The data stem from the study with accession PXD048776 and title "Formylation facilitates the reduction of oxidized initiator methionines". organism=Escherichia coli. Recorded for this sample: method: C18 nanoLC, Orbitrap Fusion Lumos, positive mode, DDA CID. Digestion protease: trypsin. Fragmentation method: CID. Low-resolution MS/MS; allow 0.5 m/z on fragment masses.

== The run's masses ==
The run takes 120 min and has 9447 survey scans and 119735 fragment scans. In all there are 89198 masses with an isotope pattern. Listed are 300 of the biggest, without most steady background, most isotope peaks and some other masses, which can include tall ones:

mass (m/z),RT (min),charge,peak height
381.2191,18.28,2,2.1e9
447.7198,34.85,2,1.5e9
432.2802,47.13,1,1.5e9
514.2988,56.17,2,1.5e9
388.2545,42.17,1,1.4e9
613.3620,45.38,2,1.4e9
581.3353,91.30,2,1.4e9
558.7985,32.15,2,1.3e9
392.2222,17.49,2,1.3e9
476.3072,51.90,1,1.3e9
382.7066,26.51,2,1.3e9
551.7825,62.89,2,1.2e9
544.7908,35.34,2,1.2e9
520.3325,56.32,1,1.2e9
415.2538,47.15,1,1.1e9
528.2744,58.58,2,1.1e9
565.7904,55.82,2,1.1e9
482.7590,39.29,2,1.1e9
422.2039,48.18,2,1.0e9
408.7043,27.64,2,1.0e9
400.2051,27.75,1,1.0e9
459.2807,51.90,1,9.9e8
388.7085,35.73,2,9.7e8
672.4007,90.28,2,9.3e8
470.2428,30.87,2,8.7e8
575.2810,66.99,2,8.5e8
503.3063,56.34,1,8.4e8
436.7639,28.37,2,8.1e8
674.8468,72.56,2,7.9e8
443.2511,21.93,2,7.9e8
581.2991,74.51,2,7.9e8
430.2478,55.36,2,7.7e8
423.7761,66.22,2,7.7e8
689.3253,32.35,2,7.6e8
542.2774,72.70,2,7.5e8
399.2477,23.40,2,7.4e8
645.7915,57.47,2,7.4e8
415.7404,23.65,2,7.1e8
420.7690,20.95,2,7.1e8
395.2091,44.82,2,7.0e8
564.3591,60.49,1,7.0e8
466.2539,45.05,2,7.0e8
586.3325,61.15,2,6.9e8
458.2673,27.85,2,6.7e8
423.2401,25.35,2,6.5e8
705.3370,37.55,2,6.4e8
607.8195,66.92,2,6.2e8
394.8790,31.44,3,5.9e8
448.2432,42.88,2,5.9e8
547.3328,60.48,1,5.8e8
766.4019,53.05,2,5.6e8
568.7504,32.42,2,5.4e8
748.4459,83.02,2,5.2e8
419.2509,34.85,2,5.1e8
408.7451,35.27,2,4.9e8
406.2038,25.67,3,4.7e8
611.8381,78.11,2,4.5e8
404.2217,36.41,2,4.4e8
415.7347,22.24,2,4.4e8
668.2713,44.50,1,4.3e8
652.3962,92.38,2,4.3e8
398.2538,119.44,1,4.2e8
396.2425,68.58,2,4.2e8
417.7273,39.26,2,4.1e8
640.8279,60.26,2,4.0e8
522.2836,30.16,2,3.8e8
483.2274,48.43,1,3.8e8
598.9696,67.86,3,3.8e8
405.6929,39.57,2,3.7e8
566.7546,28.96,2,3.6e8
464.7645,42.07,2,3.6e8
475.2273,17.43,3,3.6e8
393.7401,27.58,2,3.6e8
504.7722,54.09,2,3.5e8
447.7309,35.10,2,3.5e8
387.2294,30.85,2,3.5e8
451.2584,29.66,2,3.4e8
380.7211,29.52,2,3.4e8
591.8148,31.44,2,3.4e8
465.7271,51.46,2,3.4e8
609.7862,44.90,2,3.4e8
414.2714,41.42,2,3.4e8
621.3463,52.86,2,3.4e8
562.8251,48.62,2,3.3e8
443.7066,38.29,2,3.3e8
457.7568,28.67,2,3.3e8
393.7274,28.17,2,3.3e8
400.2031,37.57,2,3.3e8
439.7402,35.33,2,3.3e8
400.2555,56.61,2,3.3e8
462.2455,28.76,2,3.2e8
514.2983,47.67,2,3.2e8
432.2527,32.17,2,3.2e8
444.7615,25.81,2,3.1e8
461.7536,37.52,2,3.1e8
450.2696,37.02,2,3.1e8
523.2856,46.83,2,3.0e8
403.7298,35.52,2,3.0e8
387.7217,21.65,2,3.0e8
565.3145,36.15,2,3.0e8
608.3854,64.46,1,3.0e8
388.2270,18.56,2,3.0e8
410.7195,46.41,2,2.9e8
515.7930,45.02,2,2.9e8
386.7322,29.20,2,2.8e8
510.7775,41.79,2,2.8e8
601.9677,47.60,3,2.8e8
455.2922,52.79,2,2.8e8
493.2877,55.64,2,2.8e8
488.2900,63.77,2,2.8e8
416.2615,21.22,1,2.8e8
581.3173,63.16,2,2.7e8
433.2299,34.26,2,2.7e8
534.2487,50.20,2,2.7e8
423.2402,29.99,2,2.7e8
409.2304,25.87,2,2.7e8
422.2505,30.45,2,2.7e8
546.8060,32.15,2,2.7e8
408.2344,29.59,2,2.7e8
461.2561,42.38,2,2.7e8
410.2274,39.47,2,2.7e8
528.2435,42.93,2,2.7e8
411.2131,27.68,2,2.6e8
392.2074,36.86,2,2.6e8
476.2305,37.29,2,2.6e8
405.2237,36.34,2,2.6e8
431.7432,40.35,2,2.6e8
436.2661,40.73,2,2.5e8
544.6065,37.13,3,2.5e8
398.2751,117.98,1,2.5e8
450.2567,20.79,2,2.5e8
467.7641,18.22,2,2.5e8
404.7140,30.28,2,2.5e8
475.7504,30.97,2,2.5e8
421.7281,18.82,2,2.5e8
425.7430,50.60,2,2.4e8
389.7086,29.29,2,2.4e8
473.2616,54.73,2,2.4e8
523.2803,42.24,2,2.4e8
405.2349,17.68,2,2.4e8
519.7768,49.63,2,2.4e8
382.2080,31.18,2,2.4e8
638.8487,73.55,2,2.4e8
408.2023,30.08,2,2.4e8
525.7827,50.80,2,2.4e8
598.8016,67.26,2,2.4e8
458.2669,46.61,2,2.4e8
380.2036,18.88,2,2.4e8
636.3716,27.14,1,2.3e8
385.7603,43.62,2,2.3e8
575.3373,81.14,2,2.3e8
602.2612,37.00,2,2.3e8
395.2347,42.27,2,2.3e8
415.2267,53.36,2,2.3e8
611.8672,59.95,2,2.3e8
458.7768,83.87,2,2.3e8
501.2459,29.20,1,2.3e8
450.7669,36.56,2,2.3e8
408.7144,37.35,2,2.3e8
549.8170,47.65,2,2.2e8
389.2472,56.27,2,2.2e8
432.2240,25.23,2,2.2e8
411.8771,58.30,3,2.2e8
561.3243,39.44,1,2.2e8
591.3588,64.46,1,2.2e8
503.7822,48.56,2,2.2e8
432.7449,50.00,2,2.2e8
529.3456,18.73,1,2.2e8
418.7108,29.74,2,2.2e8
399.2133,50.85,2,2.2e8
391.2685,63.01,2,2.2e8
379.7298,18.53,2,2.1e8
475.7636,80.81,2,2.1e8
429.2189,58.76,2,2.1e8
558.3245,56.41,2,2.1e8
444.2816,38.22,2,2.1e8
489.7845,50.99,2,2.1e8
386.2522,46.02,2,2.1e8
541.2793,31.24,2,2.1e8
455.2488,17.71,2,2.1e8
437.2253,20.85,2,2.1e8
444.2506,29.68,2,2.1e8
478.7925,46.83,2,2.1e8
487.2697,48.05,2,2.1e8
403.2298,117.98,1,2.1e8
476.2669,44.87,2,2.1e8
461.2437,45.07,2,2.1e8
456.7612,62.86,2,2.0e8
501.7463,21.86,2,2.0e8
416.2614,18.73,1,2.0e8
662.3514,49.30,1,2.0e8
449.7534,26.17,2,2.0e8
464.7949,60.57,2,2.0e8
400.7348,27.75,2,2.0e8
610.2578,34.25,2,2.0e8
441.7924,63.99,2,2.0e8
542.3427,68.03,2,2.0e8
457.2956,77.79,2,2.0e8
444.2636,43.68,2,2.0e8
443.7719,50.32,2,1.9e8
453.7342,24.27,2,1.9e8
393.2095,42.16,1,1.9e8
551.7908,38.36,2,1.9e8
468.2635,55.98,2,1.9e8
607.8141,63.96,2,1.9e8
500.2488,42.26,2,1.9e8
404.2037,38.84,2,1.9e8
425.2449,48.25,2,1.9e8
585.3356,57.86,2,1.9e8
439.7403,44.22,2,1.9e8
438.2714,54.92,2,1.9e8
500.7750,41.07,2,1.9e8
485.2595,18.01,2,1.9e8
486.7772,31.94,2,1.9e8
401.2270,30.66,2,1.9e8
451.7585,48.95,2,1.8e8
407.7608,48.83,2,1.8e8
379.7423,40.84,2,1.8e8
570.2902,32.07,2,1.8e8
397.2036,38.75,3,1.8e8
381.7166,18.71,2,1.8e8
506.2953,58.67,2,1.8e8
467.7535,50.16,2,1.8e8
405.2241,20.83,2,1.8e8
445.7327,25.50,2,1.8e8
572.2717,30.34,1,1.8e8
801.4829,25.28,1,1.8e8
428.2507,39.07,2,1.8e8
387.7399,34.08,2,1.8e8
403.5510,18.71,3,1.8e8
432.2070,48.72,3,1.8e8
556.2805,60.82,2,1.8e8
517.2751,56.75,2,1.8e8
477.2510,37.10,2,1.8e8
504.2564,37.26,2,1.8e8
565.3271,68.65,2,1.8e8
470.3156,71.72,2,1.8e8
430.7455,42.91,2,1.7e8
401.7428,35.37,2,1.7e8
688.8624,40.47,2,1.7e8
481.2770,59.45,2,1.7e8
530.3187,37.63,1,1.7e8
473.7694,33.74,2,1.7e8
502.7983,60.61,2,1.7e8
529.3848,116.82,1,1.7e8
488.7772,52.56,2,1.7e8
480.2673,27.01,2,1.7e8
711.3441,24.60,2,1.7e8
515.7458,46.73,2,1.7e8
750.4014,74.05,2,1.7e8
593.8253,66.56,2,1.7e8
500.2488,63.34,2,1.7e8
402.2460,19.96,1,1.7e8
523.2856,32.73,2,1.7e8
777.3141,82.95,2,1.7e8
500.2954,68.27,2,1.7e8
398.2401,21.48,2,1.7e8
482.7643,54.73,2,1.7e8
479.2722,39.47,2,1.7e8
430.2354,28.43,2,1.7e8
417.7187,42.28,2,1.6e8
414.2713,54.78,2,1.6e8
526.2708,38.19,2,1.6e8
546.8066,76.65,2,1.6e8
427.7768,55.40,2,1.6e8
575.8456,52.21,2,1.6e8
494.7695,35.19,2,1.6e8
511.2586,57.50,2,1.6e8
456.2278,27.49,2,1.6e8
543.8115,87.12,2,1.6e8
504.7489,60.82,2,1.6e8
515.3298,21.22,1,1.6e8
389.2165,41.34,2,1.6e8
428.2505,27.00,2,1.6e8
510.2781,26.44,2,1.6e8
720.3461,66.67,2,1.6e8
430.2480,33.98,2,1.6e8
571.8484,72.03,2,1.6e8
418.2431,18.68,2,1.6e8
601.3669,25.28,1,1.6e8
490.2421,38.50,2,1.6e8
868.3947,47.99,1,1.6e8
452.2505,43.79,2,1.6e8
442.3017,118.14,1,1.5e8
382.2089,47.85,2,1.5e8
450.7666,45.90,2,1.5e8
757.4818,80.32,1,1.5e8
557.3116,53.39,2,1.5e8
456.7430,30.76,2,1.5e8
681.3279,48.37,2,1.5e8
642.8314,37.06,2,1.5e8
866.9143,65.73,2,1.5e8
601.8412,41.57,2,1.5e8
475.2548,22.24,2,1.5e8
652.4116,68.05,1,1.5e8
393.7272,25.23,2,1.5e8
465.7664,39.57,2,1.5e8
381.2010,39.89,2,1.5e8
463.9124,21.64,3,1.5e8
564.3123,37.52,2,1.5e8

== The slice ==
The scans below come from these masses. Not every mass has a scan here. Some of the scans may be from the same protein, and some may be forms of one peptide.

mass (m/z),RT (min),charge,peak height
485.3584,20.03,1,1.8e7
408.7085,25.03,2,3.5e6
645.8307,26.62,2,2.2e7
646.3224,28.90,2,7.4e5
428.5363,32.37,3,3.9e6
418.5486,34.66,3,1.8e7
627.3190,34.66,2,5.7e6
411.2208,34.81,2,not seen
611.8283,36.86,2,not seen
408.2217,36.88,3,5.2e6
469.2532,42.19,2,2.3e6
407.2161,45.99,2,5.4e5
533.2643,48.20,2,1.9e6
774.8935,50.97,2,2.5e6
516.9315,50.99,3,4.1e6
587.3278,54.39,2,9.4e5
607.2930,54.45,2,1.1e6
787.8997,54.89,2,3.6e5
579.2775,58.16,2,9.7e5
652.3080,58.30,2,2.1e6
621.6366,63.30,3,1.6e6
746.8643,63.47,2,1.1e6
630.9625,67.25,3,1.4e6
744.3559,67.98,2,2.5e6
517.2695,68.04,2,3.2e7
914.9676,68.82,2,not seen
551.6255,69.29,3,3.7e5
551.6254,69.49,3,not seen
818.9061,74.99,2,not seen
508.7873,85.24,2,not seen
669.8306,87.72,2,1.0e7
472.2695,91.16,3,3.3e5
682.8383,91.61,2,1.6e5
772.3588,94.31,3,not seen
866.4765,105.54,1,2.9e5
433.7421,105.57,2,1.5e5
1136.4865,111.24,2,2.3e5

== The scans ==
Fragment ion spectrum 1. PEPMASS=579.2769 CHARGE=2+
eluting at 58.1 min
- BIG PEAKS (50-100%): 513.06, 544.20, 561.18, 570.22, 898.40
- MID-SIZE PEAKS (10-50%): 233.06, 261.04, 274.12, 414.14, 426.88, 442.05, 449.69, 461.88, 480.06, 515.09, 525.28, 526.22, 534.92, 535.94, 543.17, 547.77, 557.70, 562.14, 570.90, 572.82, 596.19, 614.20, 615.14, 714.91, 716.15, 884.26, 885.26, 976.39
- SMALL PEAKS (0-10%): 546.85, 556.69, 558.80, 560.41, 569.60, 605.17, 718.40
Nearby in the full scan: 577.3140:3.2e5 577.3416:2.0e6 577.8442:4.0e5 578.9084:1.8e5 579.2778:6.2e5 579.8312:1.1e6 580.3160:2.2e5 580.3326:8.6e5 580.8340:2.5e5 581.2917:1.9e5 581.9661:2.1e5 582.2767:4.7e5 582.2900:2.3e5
Putative peptide: TATPATASQFY
Assignment confidence: confident
From: Potassium binding protein Kbp (kbp, P0ADE6)
Annotated peaks: y(4) 544.20 | y(6) 716.15 | y(8) 884.26 | b(3) 274.12 | b(5) 442.05 | b(6) 543.17 | b(7) 614.20 | b(10) 976.39 | b(6)-H2O 525.28 | b(7)-H2O 596.19 | parent-H2O 2+ 570.22 | y(8) 13C 885.26

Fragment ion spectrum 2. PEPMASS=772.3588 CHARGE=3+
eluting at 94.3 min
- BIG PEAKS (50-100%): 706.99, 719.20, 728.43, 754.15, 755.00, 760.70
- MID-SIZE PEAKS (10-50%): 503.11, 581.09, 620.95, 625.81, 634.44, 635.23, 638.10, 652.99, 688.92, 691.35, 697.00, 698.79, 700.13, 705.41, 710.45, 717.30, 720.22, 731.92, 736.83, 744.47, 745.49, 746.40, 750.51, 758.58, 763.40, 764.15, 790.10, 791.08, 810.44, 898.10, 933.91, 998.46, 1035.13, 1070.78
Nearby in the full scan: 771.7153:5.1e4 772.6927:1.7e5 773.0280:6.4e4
Putative peptide: DWYTLM[+15.9949]NTIINGSASEADAAR
Assignment confidence: probable
From: Stringent starvation protein A (sspA, P0ACA5)
Annotated peaks: y(5) 503.11 | y(7) 719.20 | y(8) 790.10 | y(12) 2+ 581.09 | y(13) 2+ 638.10 | y(15) 2+ 745.49 | b(10) 2+ 634.44 | b(11) 2+ 691.35 | b(13) 2+ 763.40 | b(20) 2+ 1070.78 | y(7) 13C 720.22 | y(8) 13C 791.08

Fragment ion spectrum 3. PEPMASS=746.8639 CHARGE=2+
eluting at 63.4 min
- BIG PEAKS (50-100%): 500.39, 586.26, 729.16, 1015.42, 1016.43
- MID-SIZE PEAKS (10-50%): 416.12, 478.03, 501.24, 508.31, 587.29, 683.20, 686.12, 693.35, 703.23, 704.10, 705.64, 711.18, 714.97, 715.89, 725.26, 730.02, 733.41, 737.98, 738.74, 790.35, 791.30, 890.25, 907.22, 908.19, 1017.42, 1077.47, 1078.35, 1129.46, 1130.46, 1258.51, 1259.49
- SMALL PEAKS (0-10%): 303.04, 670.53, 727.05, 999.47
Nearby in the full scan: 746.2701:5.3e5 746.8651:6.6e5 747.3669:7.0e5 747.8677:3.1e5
Putative peptide: SM[+15.9949]ENPQGFGLLQR
Assignment confidence: confident
From: Glucans biosynthesis protein G (mdoG, P67556)
Annotated peaks: y(2) 303.04 | y(3) 416.12 | y(5) 586.26 | y(6) 733.41 | y(7) 790.35 | y(9) 1015.42 | y(9) 2+ 508.31 | y(10) 1129.46 | y(11) 1258.51 | b(4) 478.03 | b(8) 907.22 | b(10) 1077.47 | b(6)-NH3 686.12 | b(8)-NH3 890.25 | b(6) or y(12) 2+ 703.23 | parent-H2O 2+ 737.98 | y(5) 13C 587.29 | y(7) 13C 791.30 | b(8) 13C 908.19 | y(9) 13C 1016.43 | b(10) 13C 1078.35 | y(10) 13C 1130.46

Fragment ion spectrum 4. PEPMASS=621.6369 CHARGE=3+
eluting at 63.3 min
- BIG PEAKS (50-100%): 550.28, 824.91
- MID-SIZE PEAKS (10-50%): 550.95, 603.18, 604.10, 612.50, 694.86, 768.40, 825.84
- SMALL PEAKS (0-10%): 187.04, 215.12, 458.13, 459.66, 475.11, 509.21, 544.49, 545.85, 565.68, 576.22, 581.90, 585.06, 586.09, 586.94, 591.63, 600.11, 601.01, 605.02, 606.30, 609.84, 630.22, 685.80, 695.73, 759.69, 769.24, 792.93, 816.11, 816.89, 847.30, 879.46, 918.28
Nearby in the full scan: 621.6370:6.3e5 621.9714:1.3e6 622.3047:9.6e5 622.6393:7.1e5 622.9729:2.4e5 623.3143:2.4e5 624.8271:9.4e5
Putative peptide: DVLM[+15.9949]EEIVANYHANTK
Assignment confidence: confident
From: Phosphate acetyltransferase (pta, P0A9M8)
Annotated peaks: y(7) 847.30 | y(8) 918.28 | y(8) 2+ 459.66 | y(11) 2+ 630.22 | y(12) 2+ 694.86 | y(13) 2+ 768.40 | y(14) 2+ 824.91 | y(14) 3+ 550.28 | b(2) 215.12 | b(4) 475.11 | b(5)-H2O 586.09 | a(2) 187.04 | b(5)-H2O 13C 586.94

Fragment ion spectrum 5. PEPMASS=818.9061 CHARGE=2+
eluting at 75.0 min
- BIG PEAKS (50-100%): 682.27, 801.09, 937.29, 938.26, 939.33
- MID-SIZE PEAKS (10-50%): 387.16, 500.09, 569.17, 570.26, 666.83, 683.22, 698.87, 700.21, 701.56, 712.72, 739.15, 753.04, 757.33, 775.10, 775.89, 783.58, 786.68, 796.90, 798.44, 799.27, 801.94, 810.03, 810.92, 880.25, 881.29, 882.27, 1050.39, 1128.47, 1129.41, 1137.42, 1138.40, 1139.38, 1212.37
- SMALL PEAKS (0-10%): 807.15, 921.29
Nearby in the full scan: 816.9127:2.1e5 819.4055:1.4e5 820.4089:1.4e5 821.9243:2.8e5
Putative peptide: SADLISIGPM[+31.9898]LQGM[+15.9949]R
Assignment confidence: likely
Also possible: SADLISIGP[+15.9949]M[+31.9898]LQGMR [unlikely]
Positional isomers that this scan does not fully resolve.
From: Phosphate acetyltransferase (pta, P0A9M8)
Annotated peaks for the first candidate: y(7) 880.25 | y(8) 937.29 | y(9) 1050.39 | y(10) 1137.42 | b(4) 387.16 | b(5) 500.09 | b(7) 700.21 | b(8) 757.33 | b(6)-H2O 569.17 | y(12) 2+ or b(7)-H2O 682.27 | parent-H2O 2+ 810.03 | b(6)-H2O 13C 570.26 | y(7) 13C 881.29 | y(8) 13C 938.26 | y(10) 13C 1138.40

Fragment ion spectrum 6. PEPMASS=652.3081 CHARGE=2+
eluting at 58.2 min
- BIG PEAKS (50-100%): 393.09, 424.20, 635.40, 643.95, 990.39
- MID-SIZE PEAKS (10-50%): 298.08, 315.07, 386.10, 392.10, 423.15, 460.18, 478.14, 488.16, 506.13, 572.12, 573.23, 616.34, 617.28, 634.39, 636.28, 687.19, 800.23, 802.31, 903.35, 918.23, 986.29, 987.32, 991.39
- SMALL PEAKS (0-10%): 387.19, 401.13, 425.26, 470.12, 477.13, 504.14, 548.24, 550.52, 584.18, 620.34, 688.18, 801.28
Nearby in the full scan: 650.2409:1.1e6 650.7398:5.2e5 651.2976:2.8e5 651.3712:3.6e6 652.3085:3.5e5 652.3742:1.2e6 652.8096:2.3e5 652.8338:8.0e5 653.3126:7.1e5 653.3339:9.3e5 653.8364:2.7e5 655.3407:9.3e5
Putative peptide: GM[+15.9949]LWIDGEPNR
Assignment confidence: confident
From: Zinc chaperone YjiA (yjiA, P24203)
Annotated peaks: y(3) 386.10 | y(5) 572.12 | y(6) 687.19 | y(7) 800.23 | y(8) 986.29 | b(4) 504.14 | b(8) 918.23 | y(6) 13C 688.18 | y(7) 13C 801.28

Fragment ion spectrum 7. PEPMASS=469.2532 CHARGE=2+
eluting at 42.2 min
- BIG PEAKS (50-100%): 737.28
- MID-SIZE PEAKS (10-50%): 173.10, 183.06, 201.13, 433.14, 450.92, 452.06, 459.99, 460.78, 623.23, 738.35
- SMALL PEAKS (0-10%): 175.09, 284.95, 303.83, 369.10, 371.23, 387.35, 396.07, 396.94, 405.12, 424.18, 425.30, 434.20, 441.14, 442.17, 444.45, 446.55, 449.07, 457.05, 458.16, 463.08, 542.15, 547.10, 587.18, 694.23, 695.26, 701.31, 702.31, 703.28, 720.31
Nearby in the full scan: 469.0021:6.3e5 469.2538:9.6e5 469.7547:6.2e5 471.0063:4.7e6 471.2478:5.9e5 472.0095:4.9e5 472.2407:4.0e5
Putative peptide: SLNYEIAK
Assignment confidence: confident
From: Phosphate acetyltransferase (pta, P0A9M8)
Annotated peaks: y(5) 623.23 | y(6) 737.28 | b(2) 201.13 | b(2)-H2O 183.06 | b(6)-H2O 702.31 | a(2) 173.10 | y(6) 13C 738.35

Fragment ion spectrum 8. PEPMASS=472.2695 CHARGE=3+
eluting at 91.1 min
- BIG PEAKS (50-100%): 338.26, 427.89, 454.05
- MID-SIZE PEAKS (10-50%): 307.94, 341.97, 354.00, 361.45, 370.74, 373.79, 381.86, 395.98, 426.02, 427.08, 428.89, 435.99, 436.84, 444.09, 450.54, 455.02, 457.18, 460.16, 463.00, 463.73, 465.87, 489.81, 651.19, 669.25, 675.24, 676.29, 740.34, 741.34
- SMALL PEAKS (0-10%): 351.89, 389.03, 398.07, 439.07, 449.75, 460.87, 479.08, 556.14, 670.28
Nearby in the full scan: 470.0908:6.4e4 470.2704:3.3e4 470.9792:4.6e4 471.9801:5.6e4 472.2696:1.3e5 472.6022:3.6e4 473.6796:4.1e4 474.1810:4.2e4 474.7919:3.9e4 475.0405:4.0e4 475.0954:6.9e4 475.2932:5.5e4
Putative peptide: EELLAIAPVFGQK
Assignment confidence: likely
From: Stringent starvation protein A (sspA, P0ACA5), if the peptide is right
Annotated peaks: y(4) 479.08 | y(6) 675.24 | y(6) 2+ 338.26 | y(7) 2+ 373.79 | y(9) 2+ 465.87 | b(5) 556.14 | b(6) 669.25 | b(7) 740.34 | b(7) 2+ 370.74 | b(3)-H2O 354.00 | b(6) 13C 670.28 | y(6) 13C 676.29

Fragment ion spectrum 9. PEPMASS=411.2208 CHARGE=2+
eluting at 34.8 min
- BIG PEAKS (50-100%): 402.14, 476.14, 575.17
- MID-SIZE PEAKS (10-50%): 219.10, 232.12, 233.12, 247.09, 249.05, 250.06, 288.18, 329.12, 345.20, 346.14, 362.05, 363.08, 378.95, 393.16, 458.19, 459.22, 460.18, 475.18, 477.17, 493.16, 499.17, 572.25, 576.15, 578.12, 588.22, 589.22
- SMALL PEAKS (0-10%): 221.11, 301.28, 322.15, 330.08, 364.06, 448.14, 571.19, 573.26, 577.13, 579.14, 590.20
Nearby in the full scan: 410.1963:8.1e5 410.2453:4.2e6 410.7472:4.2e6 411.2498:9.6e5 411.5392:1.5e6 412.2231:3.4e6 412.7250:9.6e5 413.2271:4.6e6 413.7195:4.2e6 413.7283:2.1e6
Putative peptide: FVVM[+15.9949]PGR
Assignment confidence: confident
From: Glucans biosynthesis protein G (mdoG, P67556)
Annotated peaks: y(2) 232.12 | y(3) 329.12 | y(4) 476.14 | y(5) 575.17 | y(5) 2+ 288.18 | b(2) 247.09 | b(3) 346.14 | b(4) 493.16 | b(5) 590.20 | b(4)-H2O 475.18 | b(5)-H2O 572.25 | a(2) 219.10 | parent-H2O 2+ 402.14 | y(4) 13C 477.17 | b(5)-H2O 13C 573.26 | y(5) 13C 576.15

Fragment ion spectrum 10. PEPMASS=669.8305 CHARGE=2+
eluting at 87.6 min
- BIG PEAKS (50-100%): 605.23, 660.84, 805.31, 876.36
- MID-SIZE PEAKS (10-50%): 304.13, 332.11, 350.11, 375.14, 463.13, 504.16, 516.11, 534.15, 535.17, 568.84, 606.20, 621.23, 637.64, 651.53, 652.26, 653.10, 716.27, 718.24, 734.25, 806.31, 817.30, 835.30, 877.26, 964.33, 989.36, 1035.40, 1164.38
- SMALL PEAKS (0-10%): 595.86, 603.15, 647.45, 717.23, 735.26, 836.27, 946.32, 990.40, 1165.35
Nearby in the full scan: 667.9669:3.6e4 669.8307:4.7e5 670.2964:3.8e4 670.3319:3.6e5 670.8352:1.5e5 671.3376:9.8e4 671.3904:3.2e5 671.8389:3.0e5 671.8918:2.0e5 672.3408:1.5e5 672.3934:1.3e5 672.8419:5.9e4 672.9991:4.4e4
Putative peptide: DSFLASLTEAER
Assignment confidence: confident
From: Stringent starvation protein A (sspA, P0ACA5)
Annotated peaks: y(2) 304.13 | y(3) 375.14 | y(4) 504.16 | y(5) 605.23 | y(6) 718.24 | y(7) 805.31 | y(8) 876.36 | y(9) 989.36 | y(10) 2+ 568.84 | b(3) 350.11 | b(4) 463.13 | b(5) 534.15 | b(6) 621.23 | b(7) 734.25 | b(8) 835.30 | b(9) 964.33 | b(10) 1035.40 | b(11) 1164.38 | b(3)-H2O 332.11 | b(5)-H2O 516.11 | b(6)-H2O 603.15 | b(7)-H2O 716.27 | b(8)-H2O 817.30 | b(9)-H2O 946.32 | parent-H2O 2+ 660.84 | b(5) 13C 535.17 | y(5) 13C 606.20 | b(7)-H2O 13C 717.23 | b(7) 13C 735.26 | y(7) 13C 806.31 | b(8) 13C 836.27 | y(8) 13C 877.26 | y(9) 13C 990.40 | b(11) 13C 1165.35

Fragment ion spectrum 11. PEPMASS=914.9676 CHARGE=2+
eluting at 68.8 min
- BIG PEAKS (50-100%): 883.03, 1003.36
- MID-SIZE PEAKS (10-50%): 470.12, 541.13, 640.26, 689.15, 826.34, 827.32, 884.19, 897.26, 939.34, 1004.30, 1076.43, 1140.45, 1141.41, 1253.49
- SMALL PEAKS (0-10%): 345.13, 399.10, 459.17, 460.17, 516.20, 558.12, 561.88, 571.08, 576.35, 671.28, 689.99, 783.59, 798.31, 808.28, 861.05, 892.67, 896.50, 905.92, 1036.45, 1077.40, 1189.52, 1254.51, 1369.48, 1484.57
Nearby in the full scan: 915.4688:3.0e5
Putative peptide: M[+31.9898]VVTLIHPIAM[+15.9949]DDGLR
Assignment confidence: probable
From: Elongation factor Tu (tufA, P0A6N3)
Annotated peaks: y(3) 345.13 | y(4) 460.17 | y(9) 1003.36 | y(10) 1140.45 | y(11) 1253.49 | b(5) 576.35 | b(6) 689.15 | b(7) 826.34 | b(9) 1036.45 | b(11) 1254.51 | b(12) 1369.48 | b(13) 1484.57 | b(6)-H2O 671.28 | b(7)-H2O 808.28 | a(7) 798.31 | y(5)-NH3 or b(5)-H2O 558.12 | parent-H2O 2+ 905.92 | b(6) 13C 689.99 | b(7) 13C 827.32 | y(9) 13C 1004.30 | y(10) 13C 1141.41

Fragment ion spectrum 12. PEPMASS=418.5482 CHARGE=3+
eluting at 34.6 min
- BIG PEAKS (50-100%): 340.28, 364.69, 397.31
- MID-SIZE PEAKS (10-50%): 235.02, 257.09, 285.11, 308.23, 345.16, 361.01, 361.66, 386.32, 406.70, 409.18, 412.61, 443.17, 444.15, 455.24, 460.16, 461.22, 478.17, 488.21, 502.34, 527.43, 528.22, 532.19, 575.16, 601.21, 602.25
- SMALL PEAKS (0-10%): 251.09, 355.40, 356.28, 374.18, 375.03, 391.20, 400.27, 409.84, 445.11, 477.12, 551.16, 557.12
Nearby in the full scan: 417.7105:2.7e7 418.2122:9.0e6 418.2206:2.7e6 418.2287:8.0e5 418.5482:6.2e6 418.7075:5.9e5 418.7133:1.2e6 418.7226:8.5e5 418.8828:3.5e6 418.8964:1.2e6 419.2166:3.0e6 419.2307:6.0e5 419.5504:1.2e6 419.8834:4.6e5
Compared with scan 11, the neutral mass is about 575.30 Da lighter. The peaks in common include that scan's y(3) and y(4). Shifted by that mass: scan 11's b(7) to 251.09 (b(2) here).
Putative peptide: IHPIAM[+15.9949]DDGLR
Assignment confidence: confident
From: Elongation factor Tu (tufA, P0A6N3)
Annotated peaks: y(3) 345.16 | y(4) 460.16 | y(5) 575.16 | y(6) 2+ 361.66 | y(7) 2+ 397.31 | y(9) 2+ 502.34 | b(2) 251.09 | b(5) 532.19 | b(6) 2+ 340.28 | b(8) 2+ 455.24 | b(4)-H2O or y(4)-NH3 443.17 | parent-H2O 3+ 412.61

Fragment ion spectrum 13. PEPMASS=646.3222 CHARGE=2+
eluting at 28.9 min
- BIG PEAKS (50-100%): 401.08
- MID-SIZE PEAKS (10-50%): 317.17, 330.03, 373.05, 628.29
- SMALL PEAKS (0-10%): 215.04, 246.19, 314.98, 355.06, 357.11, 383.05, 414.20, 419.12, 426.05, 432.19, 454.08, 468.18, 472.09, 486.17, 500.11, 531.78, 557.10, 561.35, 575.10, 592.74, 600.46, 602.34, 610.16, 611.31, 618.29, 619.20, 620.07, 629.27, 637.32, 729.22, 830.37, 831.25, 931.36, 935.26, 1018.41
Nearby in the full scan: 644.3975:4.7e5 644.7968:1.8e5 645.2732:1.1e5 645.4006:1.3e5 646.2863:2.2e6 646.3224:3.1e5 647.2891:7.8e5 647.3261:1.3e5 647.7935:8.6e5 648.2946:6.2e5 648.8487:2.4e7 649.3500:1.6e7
Putative peptide: AN[+0.9840]SSTTTAAEPLK
Assignment confidence: probable
From: Phosphate acetyltransferase (pta, P0A9M8)
Annotated peaks: y(3) 357.11 | y(4) 486.17 | y(5) 557.10 | y(6) 628.29 | y(7) 729.22 | y(8) 830.37 | y(9) 931.36 | y(10) 1018.41 | b(10) 935.26 | y(4)-H2O 468.18 | y(6)-H2O 610.16 | parent-H2O 2+ 637.32 | y(6) 13C 629.27 | y(8) 13C 831.25

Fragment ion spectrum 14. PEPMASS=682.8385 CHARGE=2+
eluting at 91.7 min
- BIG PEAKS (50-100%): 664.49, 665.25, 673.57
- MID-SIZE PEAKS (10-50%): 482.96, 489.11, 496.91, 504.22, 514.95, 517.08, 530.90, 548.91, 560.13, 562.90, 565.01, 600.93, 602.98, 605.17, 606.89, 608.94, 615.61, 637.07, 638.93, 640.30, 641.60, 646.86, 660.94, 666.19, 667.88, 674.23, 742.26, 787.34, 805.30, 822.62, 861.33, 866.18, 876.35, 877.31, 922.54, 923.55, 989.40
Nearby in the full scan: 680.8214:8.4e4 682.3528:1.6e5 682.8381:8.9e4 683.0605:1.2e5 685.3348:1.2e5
Relative to scan 10, the neutral mass is about 26.02 Da heavier. The peaks in common include that scan's y(4), y(5), y(7), y(8) and y(9). Shifted by that mass: that scan's b(4) to 489.11, b(5) to 560.13, b(8) to 861.33.
Putative peptide: [+26.0157]-DSFLASLTEAER
Assignment confidence: likely
From: Stringent starvation protein A (sspA, P0ACA5), if the peptide is right
Annotated peaks: y(4) 504.22 | y(5) 605.17 | y(7) 805.30 | y(8) 876.35 | y(9) 989.40 | b(4) 489.11 | b(5) 560.13 | b(8) 861.33 | y(7)-H2O 787.34 | b(7)-H2O 742.26 | parent-H2O 2+ 673.57 | y(8) 13C 877.31

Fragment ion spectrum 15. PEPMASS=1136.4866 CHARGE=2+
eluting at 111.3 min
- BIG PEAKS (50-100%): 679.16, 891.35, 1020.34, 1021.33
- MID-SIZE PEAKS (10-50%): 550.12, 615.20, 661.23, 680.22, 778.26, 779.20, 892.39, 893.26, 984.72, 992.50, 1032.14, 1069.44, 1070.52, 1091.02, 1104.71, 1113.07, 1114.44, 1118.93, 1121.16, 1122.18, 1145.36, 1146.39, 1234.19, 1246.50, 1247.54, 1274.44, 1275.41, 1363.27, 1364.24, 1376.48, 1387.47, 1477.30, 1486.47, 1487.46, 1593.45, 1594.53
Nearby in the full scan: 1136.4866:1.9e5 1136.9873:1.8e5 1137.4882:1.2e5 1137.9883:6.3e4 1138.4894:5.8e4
Putative peptide: C[+57.0215]DM[+31.9898]VDDEELLELVEM[+15.9949]EVR
Assignment confidence: unlikely
From: Elongation factor Tu (tufA, P0A6N3), if the peptide is right
Annotated peaks: y(4) 550.12 | y(5) 679.16 | y(6) 778.26 | y(7) 891.35 | y(8) 1020.34 | y(10) 1246.50 | b(13) 1593.45 | y(5)-H2O 661.23 | b(9)-H2O 1121.16 | y(5) 13C 680.22 | y(6) 13C 779.20 | y(7) 13C 892.39 | y(8) 13C 1021.33 | y(10) 13C 1247.54

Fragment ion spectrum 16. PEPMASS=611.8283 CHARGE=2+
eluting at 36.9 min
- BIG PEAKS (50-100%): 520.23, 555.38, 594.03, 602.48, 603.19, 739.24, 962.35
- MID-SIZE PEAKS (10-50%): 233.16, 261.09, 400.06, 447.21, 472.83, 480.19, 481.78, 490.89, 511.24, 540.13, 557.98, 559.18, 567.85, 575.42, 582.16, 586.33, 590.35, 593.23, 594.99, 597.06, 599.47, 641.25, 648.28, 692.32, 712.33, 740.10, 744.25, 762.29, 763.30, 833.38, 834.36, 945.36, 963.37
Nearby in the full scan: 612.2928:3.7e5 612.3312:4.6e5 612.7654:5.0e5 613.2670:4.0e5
Putative peptide: IFEANKP[+15.9949]M[+15.9949]LK
Assignment confidence: likely
From: Potassium binding protein Kbp (kbp, P0ADE6), if the peptide is right
Annotated peaks: y(4) 520.23 | y(5) 648.28 | y(6) 762.29 | y(7) 833.38 | y(8) 962.35 | y(8) 2+ 481.78 | y(9) 2+ 555.38 | b(2) 261.09 | a(2) 233.16 | b(8)-H2O or y(8)-NH3 945.36 | parent-H2O 2+ 602.48 | y(6) 13C 763.30 | y(7) 13C 834.36

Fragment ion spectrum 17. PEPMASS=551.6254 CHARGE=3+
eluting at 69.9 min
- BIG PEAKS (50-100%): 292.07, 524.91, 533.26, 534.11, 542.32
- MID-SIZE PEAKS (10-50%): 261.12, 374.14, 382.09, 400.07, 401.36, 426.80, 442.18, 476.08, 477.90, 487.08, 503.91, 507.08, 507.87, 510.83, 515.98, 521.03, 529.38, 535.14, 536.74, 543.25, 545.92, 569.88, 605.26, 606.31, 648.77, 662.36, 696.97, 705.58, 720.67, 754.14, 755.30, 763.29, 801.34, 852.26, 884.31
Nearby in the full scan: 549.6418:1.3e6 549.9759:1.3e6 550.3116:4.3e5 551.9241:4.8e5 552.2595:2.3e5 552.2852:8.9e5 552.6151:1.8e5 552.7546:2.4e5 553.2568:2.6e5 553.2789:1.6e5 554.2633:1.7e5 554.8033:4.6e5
Putative peptide: FP[+15.9949]HPPLM[+15.9949]PVYPVAR
Assignment confidence: unlikely
Also possible: FPHP[+15.9949]PLM[+15.9949]PVYPVAR [unlikely]; FPHPP[+15.9949]LM[+15.9949]PVYPVAR [unlikely]
Positional isomers that this scan does not fully resolve.
From: Stringent starvation protein A (sspA, P0ACA5), if the peptide is right
Annotated peaks for the first candidate: y(4) 442.18 | y(5) 605.26 | y(7) 801.34 | y(7) 2+ 401.36 | y(12) 2+ 696.97 | b(2) 261.12 | b(6) 705.58 | b(7) 852.26 | b(7) 2+ 426.80 | b(9) 2+ 524.91 | b(9)-H2O 2+ 515.98 | parent-H2O 3+ 545.92

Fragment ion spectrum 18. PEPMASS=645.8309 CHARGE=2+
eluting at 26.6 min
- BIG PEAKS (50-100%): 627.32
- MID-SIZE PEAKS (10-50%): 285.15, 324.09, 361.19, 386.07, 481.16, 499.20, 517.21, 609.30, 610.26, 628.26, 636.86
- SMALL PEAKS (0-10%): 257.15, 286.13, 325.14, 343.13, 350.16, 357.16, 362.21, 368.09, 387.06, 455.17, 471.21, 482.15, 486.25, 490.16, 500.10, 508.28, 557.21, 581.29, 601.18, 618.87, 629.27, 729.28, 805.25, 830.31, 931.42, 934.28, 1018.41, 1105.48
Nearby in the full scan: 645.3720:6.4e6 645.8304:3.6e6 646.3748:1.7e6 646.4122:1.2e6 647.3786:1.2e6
Relative to scan 13, the neutral mass is about 0.98 Da lighter. Recurring here: scan 13's y(3), y(4), y(5), y(6), y(7), y(8), y(9) and y(10).
Putative peptide: ANSSTTTAAEPLK
Assignment confidence: confident
From: Phosphate acetyltransferase (pta, P0A9M8)
Annotated peaks: y(3) 357.16 | y(4) 486.25 | y(5) 557.21 | y(6) 628.26 | y(7) 729.28 | y(8) 830.31 | y(9) 931.42 | y(10) 1018.41 | y(11) 1105.48 | b(9) 805.25 | b(10) 934.28 | b(4)-NH3 343.13 | parent-H2O 2+ 636.86 | y(6) 13C 629.27

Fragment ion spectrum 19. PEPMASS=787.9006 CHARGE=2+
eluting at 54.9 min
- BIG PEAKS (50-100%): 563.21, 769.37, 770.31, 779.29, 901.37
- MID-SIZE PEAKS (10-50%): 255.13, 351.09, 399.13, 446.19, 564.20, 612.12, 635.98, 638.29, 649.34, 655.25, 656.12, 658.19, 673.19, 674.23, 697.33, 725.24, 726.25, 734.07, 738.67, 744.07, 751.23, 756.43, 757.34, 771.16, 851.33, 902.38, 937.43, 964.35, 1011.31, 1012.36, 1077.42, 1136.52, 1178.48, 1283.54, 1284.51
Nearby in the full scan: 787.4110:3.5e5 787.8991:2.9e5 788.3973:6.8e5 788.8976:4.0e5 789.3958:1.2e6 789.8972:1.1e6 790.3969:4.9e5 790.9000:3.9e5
Putative peptide: [+26.0157]-HQFAQSLNYEIAK
Assignment confidence: unlikely
From: Phosphate acetyltransferase (pta, P0A9M8), if the peptide is right
Annotated peaks: y(8) 937.43 | y(10) 1136.52 | y(11) 1283.54 | b(5) 638.29 | b(6) 725.24 | a(6) or y(12)-H2O 2+ 697.33 | parent-H2O 2+ 779.29 | y(11) 13C 1284.51

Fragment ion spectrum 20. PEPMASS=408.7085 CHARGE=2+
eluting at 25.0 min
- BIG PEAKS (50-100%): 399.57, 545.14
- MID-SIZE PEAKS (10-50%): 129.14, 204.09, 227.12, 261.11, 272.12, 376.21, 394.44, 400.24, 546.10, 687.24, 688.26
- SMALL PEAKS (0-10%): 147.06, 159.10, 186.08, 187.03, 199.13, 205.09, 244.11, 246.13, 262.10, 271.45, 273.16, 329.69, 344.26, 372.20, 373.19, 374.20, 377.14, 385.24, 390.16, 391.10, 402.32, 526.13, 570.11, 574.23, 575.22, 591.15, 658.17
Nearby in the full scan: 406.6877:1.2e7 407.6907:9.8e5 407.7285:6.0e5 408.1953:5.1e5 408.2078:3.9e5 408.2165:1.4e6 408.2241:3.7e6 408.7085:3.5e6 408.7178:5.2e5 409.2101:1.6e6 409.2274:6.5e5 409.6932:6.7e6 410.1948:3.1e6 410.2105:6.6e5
Putative peptide: TGIPDADK
Assignment confidence: probable
From: Potassium binding protein Kbp (kbp, P0ADE6)
Annotated peaks: y(1) 147.06 | y(2) 262.10 | y(5) 545.14 | y(6) 2+ 329.69 | b(2) 159.10 | b(3) 272.12 | y(1)-H2O 129.14 | parent-H2O 2+ 399.57 | y(5) 13C 546.10

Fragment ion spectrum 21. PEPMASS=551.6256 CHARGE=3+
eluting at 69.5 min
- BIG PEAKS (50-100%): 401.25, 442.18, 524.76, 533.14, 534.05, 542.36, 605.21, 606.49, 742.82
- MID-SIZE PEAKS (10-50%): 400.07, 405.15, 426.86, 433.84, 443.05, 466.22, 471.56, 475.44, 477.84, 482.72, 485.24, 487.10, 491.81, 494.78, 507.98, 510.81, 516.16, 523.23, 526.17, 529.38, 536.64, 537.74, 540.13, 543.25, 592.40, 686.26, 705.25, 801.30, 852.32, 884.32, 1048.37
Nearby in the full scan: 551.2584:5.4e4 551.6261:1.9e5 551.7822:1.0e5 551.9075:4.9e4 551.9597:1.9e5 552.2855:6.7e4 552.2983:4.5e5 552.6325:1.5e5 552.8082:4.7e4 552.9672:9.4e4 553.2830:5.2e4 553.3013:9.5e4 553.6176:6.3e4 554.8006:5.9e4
Putative peptide: FP[+15.9949]HPPLM[+15.9949]PVYPVAR
Assignment confidence: unlikely
Also possible: FPHP[+15.9949]PLM[+15.9949]PVYPVAR [unlikely]; FPHPP[+15.9949]LM[+15.9949]PVYPVAR [unlikely]; FPH[+15.9949]PPLM[+15.9949]PVYPVAR [unlikely]
Positional isomers that this scan does not fully resolve.
From: Stringent starvation protein A (sspA, P0ACA5), if the peptide is right
Annotated peaks for the first candidate: y(4) 442.18 | y(5) 605.21 | y(7) 801.30 | y(7) 2+ 401.25 | b(6) 705.25 | b(7) 852.32 | b(7) 2+ 426.86 | b(8) 2+ 475.44 | b(9) 1048.37 | b(9) 2+ 524.76 | b(10) 2+ 606.49 | y(6)-H2O 686.26 | b(8)-H2O 2+ or y(8)-NH3 2+ 466.22 | y(4) 13C 443.05

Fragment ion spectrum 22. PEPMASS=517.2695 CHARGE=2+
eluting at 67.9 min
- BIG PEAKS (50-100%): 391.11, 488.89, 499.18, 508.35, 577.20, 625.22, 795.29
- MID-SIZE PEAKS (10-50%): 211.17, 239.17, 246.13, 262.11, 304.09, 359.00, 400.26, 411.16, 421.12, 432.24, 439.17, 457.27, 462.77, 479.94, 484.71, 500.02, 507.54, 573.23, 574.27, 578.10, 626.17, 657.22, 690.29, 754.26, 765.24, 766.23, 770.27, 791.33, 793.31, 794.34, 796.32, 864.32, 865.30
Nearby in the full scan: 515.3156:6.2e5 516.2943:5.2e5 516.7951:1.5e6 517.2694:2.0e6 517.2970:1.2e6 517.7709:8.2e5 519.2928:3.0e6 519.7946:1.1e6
Putative peptide: ELTLWESR
Assignment confidence: confident
From: Stringent starvation protein A (sspA, P0ACA5)
Annotated peaks: y(2) 262.11 | y(3) 391.11 | y(4) 577.20 | y(5) 690.29 | y(6) 791.33 | b(4) 457.27 | b(4)-H2O 439.17 | b(5)-H2O 625.22 | b(6)-H2O 754.26 | parent-H2O 2+ 508.35 | y(4) 13C 578.10 | b(5)-H2O 13C 626.17

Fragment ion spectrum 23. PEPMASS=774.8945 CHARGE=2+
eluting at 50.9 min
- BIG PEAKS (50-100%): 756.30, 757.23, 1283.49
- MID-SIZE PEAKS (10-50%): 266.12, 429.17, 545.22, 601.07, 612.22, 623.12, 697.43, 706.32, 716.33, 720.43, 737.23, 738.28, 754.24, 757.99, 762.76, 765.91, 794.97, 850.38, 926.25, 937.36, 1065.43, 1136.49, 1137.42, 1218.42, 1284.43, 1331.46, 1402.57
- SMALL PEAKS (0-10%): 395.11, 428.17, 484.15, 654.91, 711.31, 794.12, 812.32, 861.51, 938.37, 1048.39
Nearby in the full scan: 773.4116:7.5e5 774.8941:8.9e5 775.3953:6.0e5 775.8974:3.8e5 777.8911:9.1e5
Compared with scan 7, the neutral mass is about 611.28 Da heavier. Shared peaks include that scan's y(5) and y(6). Moved by the same mass: scan 7's b(2) to 812.32 (b(7) here).
Putative peptide: HQFAQSLNYEIAK
Assignment confidence: confident
From: Phosphate acetyltransferase (pta, P0A9M8)
Annotated peaks: y(5) 623.12 | y(6) 737.23 | y(7) 850.38 | y(8) 937.36 | y(9) 1065.43 | y(10) 1136.49 | y(11) 1283.49 | y(12) 2+ 706.32 | b(2) 266.12 | b(4) 484.15 | b(5) 612.22 | b(7) 812.32 | b(8) 926.25 | b(9) 2+ 545.22 | b(10) 1218.42 | b(11) 1331.46 | b(12) 1402.57 | y(9)-NH3 1048.39 | y(12)-H2O 2+ 697.43 | b(3)-H2O 395.11 | parent-H2O 2+ 765.91 | y(8) 13C 938.37 | y(10) 13C 1137.42 | y(11) 13C 1284.43

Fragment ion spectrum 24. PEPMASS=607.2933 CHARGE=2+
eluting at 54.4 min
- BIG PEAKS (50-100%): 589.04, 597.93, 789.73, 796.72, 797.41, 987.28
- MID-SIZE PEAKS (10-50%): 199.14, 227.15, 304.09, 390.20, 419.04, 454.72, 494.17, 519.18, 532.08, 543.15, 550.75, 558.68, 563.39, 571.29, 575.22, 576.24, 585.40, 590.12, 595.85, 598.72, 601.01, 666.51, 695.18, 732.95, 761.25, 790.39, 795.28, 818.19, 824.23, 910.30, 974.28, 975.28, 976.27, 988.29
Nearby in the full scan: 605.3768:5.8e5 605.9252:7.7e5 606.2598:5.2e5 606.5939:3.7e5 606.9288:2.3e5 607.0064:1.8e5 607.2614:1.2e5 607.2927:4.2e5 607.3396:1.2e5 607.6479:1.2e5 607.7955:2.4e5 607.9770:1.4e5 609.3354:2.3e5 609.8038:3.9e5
Putative peptide: IIM[+31.9898]EYLDER
Assignment confidence: probable
From: Stringent starvation protein A (sspA, P0ACA5)
Annotated peaks: y(2) 304.09 | y(3) 419.04 | y(4) 532.08 | y(5) 695.18 | y(6) 824.23 | y(7) 987.28 | y(7) 2+ 494.17 | y(8) 2+ 550.75 | b(2) 227.15 | b(3) 390.20 | b(4) 519.18 | b(6) 795.28 | b(7) 910.30 | a(2) 199.14 | parent-H2O 2+ 597.93 | y(7) 13C 988.29

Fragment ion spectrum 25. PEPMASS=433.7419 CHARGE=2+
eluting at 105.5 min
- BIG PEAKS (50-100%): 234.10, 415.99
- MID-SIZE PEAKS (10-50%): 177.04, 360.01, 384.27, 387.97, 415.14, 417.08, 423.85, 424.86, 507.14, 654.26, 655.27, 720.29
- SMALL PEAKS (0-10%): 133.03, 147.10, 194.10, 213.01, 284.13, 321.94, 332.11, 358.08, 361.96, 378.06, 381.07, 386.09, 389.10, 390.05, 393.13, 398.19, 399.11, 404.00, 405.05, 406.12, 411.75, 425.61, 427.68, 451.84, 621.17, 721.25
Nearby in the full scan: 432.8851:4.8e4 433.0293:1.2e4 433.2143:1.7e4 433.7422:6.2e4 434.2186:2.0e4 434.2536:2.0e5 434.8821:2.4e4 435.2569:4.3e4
Putative peptide: [+42.0106]-GLFNFVK
Assignment confidence: confident
From: Potassium binding protein Kbp (kbp, P0ADE6)
Annotated peaks: y(1) 147.10 | y(3) 393.13 | y(4) 507.14 | y(5) 654.26 | y(6) 2+ 384.27 | b(2) 213.01 | b(3) 360.01 | b(5) 621.17 | b(6) 720.29 | a(3) 332.11 | parent-H2O 2+ 424.86 | y(5) 13C 655.27 | b(6) 13C 721.25

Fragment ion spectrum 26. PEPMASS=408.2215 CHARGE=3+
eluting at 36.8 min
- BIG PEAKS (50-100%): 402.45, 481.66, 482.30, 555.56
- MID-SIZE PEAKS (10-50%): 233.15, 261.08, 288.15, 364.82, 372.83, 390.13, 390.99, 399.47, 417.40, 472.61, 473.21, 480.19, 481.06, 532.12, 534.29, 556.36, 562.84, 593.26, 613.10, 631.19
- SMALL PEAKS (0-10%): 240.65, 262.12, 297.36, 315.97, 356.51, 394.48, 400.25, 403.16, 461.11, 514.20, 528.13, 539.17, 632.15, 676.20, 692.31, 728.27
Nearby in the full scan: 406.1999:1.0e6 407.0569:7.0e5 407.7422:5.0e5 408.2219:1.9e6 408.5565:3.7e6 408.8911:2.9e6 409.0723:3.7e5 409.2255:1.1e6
Putative peptide: IFEANKPM[+31.9898]LK
Assignment confidence: probable
From: Potassium binding protein Kbp (kbp, P0ADE6)
Annotated peaks: y(7) 2+ 417.40 | y(8) 2+ 481.66 | y(9) 2+ 555.56 | b(2) 261.08 | b(3) 390.13 | b(4) 461.11 | b(5) 2+ 288.15 | a(2) 233.15 | parent-H2O 3+ 402.45

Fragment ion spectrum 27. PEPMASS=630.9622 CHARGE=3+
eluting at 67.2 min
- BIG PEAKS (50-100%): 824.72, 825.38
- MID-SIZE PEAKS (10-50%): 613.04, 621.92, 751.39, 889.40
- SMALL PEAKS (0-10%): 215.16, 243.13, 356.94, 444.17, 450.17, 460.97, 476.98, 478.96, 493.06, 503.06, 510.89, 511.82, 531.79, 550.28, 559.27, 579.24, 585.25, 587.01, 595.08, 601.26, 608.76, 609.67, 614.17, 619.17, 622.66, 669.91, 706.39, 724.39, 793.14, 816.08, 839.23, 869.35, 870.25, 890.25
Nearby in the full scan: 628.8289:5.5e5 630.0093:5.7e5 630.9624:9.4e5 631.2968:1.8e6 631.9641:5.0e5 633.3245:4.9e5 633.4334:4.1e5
Putative peptide: LEFYHQGM[+15.9949]YFDTPVK
Assignment confidence: confident
From: Glucans biosynthesis protein G (mdoG, P67556)
Annotated peaks: y(4) 444.17 | y(5) 559.27 | y(6) 706.39 | y(7) 869.35 | y(10) 2+ 601.26 | y(11) 2+ 669.91 | y(12) 2+ 751.39 | y(13) 2+ 824.72 | y(14) 2+ 889.40 | b(2) 243.13 | b(8) 2+ 511.82 | b(11) 2+ 724.39 | a(2) 215.16 | y(7) 13C 870.25

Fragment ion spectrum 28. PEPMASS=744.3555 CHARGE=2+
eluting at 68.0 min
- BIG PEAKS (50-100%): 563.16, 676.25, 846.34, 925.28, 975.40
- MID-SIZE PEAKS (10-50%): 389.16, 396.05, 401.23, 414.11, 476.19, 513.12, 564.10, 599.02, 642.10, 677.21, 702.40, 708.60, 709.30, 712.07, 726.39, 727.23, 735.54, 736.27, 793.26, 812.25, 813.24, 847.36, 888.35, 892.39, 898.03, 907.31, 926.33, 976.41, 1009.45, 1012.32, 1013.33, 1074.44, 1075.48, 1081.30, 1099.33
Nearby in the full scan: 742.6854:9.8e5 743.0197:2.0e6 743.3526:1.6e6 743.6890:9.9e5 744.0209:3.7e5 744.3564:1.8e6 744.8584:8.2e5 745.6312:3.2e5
Putative peptide: M[+31.9898]SYVEGLLSSNQK
Assignment confidence: probable
From: Phosphate acetyltransferase (pta, P0A9M8)
Annotated peaks: y(3) 389.16 | y(4) 476.19 | y(5) 563.16 | y(6) 676.25 | y(8) 846.34 | y(9) 975.40 | y(10) 1074.44 | b(3) 414.11 | b(4) 513.12 | b(5) 642.10 | b(7) 812.25 | b(8) 925.28 | b(9) 1012.32 | b(10) 1099.33 | b(3)-H2O 396.05 | b(8)-H2O 907.31 | b(10)-H2O 1081.30 | parent-H2O 2+ 735.54 | y(5) 13C 564.10 | y(6) 13C 677.21 | b(7) 13C 813.24 | y(8) 13C 847.36 | b(8) 13C 926.33 | y(9) 13C 976.41 | b(9) 13C 1013.33 | y(10) 13C 1075.48

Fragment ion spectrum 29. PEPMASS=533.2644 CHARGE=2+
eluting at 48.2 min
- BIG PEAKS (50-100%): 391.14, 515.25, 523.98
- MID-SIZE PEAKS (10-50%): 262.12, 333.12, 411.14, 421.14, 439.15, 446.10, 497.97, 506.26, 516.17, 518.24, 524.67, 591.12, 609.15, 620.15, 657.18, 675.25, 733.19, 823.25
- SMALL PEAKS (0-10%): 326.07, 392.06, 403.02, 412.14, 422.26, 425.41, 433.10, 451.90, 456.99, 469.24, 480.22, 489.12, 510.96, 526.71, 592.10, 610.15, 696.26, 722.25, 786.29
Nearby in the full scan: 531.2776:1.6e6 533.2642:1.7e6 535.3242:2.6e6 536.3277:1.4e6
Compared with scan 22, the neutral mass is about 31.99 Da heavier. The peaks in common include scan 22's y(2) and y(3). Shifted by that mass: scan 22's y(4) to 609.15, y(5) to 722.25, y(6) to 823.25.
Putative peptide: ELTLW[+31.9898]ESR
Assignment confidence: probable
From: Stringent starvation protein A (sspA, P0ACA5)
Annotated peaks: y(2) 262.12 | y(3) 391.14 | y(4) 609.15 | y(5) 722.25 | y(6) 823.25 | b(5) 675.25 | y(4)-H2O 591.12 | b(3)-H2O 326.07 | b(4)-H2O 439.15 | b(5)-H2O 657.18 | b(6)-H2O 786.29 | parent-H2O 2+ 523.98 | y(3) 13C 392.06 | y(4) 13C 610.15

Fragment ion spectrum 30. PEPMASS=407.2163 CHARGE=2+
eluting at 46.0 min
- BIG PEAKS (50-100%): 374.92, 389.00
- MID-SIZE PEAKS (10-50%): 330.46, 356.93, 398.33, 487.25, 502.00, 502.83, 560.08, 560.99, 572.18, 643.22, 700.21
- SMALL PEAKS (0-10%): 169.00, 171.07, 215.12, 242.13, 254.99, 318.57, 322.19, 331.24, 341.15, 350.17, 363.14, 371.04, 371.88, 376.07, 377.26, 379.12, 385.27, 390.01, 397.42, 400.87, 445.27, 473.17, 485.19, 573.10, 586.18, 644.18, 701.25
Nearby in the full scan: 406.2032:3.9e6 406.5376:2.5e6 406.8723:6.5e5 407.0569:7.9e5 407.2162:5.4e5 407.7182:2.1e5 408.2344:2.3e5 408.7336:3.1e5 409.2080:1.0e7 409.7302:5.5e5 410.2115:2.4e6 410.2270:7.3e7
Putative peptide: LGASYFR
Assignment confidence: confident
From: Glucans biosynthesis protein G (mdoG, P67556) (or a close relative)
Annotated peaks: y(3) 485.19 | y(4) 572.18 | y(5) 643.22 | y(6) 700.21 | b(2) 171.07 | b(3) 242.13 | parent-H2O 2+ 398.33 | y(4) 13C 573.10 | y(5) 13C 644.18 | y(6) 13C 701.25

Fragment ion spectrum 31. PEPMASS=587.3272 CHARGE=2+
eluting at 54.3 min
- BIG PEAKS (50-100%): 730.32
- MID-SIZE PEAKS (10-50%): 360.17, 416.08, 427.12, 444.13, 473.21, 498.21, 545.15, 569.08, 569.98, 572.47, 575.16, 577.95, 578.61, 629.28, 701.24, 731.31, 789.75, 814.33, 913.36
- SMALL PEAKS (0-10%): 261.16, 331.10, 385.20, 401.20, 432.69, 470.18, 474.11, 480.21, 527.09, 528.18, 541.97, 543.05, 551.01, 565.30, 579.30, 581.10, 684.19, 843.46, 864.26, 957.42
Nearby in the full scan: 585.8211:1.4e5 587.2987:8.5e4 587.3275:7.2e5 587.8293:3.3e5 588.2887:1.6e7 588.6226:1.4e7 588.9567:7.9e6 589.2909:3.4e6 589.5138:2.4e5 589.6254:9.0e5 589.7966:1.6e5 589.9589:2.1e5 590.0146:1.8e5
Putative peptide: N[+0.9840]TNITGVIVNK
Assignment confidence: likely
Also possible: NTN[+0.9840]ITGVIVNK [unlikely]
Positional isomers that this scan does not fully resolve.
From: Phosphate acetyltransferase (pta, P0A9M8)
Annotated peaks for the first candidate: y(2) 261.16 | y(3) 360.17 | y(4) 473.21 | y(6) 629.28 | y(7) 730.32 | y(8) 843.46 | y(9) 957.42 | b(3) 331.10 | b(4) 444.13 | b(5) 545.15 | b(7) 701.24 | b(8) 814.33 | b(9) 913.36 | y(9)-H2O 2+ 470.18 | b(4)-NH3 427.12 | b(5)-H2O 527.09 | b(5)-NH3 528.18 | b(7)-NH3 684.19 | a(4) 416.08 | parent-H2O 2+ 578.61 | y(4) 13C 474.11 | y(7) 13C 731.31

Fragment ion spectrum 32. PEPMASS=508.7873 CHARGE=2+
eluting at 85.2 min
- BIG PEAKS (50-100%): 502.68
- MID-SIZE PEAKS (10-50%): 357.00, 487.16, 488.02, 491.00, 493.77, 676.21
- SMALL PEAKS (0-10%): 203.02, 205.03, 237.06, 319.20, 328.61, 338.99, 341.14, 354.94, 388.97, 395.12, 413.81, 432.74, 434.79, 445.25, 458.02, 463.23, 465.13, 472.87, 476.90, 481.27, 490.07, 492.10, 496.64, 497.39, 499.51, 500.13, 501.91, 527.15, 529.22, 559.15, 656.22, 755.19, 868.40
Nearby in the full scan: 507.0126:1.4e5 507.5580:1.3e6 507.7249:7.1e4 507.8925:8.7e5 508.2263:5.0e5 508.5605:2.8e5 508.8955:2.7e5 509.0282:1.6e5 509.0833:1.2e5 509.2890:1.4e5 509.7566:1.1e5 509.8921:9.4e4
Putative peptide: GIAVFAPWR
Assignment confidence: probable
From: Uncharacterized protein YobB (yobB, P76280)
Annotated peaks: y(3) 458.02 | y(4) 529.22 | y(5) 676.21 | b(4) 341.14 | b(5) 488.02 | b(6) 559.15 | b(7) 656.22

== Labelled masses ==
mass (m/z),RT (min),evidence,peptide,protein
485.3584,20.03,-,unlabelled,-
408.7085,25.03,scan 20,TGIPDADK,kbp
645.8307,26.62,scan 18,ANSSTTTAAEPLK,pta
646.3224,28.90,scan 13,AN[+0.9840]SSTTTAAEPLK,pta
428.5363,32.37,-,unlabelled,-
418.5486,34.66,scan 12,IHPIAM[+15.9949]DDGLR,tufA
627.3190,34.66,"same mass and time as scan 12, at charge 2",IHPIAM[+15.9949]DDGLR,tufA
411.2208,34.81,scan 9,FVVM[+15.9949]PGR,mdoG
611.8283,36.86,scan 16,IFEANKP[+15.9949]M[+15.9949]LK (uncertain),"kbp, if the peptide is right"
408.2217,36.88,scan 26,IFEANKPM[+31.9898]LK,kbp
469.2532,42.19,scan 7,SLNYEIAK,pta
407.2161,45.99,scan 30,LGASYFR,mdoG (or a close relative)
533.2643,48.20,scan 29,ELTLW[+31.9898]ESR,sspA
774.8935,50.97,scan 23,HQFAQSLNYEIAK,pta
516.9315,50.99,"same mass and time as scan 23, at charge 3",HQFAQSLNYEIAK,pta
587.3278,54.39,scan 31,N[+0.9840]TNITGVIVNK (site uncertain),pta
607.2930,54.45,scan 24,IIM[+31.9898]EYLDER,sspA
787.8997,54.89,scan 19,[+26.0157]-HQFAQSLNYEIAK (only a guess),"pta, if the peptide is right"
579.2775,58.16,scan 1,TATPATASQFY,kbp
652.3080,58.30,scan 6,GM[+15.9949]LWIDGEPNR,yjiA
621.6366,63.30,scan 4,DVLM[+15.9949]EEIVANYHANTK,pta
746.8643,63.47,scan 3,SM[+15.9949]ENPQGFGLLQR,mdoG
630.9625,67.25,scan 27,LEFYHQGM[+15.9949]YFDTPVK,mdoG
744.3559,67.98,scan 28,M[+31.9898]SYVEGLLSSNQK,pta
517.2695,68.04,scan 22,ELTLWESR,sspA
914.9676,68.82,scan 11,M[+31.9898]VVTLIHPIAM[+15.9949]DDGLR,tufA
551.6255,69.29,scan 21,FP[+15.9949]HPPLM[+15.9949]PVYPVAR (only a guess),"sspA, if the peptide is right"
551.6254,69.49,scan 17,FP[+15.9949]HPPLM[+15.9949]PVYPVAR (only a guess),"sspA, if the peptide is right"
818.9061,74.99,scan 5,SADLISIGPM[+31.9898]LQGM[+15.9949]R (site uncertain),pta
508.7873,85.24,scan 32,GIAVFAPWR,yobB
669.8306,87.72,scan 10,DSFLASLTEAER,sspA
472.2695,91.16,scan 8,EELLAIAPVFGQK (uncertain),"sspA, if the peptide is right"
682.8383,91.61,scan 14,[+26.0157]-DSFLASLTEAER (uncertain),"sspA, if the peptide is right"
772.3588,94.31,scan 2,DWYTLM[+15.9949]NTIINGSASEADAAR,sspA
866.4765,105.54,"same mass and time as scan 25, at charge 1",[+42.0106]-GLFNFVK,kbp
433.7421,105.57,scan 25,[+42.0106]-GLFNFVK,kbp
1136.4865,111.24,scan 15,C[+57.0215]DM[+31.9898]VDDEELLELVEM[+15.9949]EVR (only a guess),"tufA, if the peptide is right"

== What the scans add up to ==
- Scans 1, 20, 25 and 26: 4 peptides of Potassium binding protein Kbp (kbp, P0ADE6). These scans cover residues 2-8, 38-45, 89-99 and 124-133 of its 149 residues. Scan 16 may belong here too.
- Scans 2, 10, 22, 24 and 29: 4 peptides of Stringent starvation protein A (sspA, P0ACA5). These scans cover residues 66-82, 109-129 and 194-205 of its 212 residues. Scans 8, 14, 17 and 21 may belong here too.
- Scans 3, 9, 27 and 30: 4 peptides of Glucans biosynthesis protein G (mdoG, P67556). These scans cover residues 80-94, 152-158, 220-226 and 303-315 of its 511 residues. 1 of the peptides could also come from a close relative.
- Scans 4, 5, 7, 13, 18, 23, 28 and 31: 7 peptides of Phosphate acetyltransferase (pta, P0A9M8). These scans cover residues 59-100, 116-128, 164-174 and 670-684 of its 714 residues. Scan 19 may belong here too.
- Scans 11 and 12: 2 peptides of Elongation factor Tu (tufA, P0A6N3). These scans cover residues 359-374 of its 394 residues. Scan 15 may belong here too.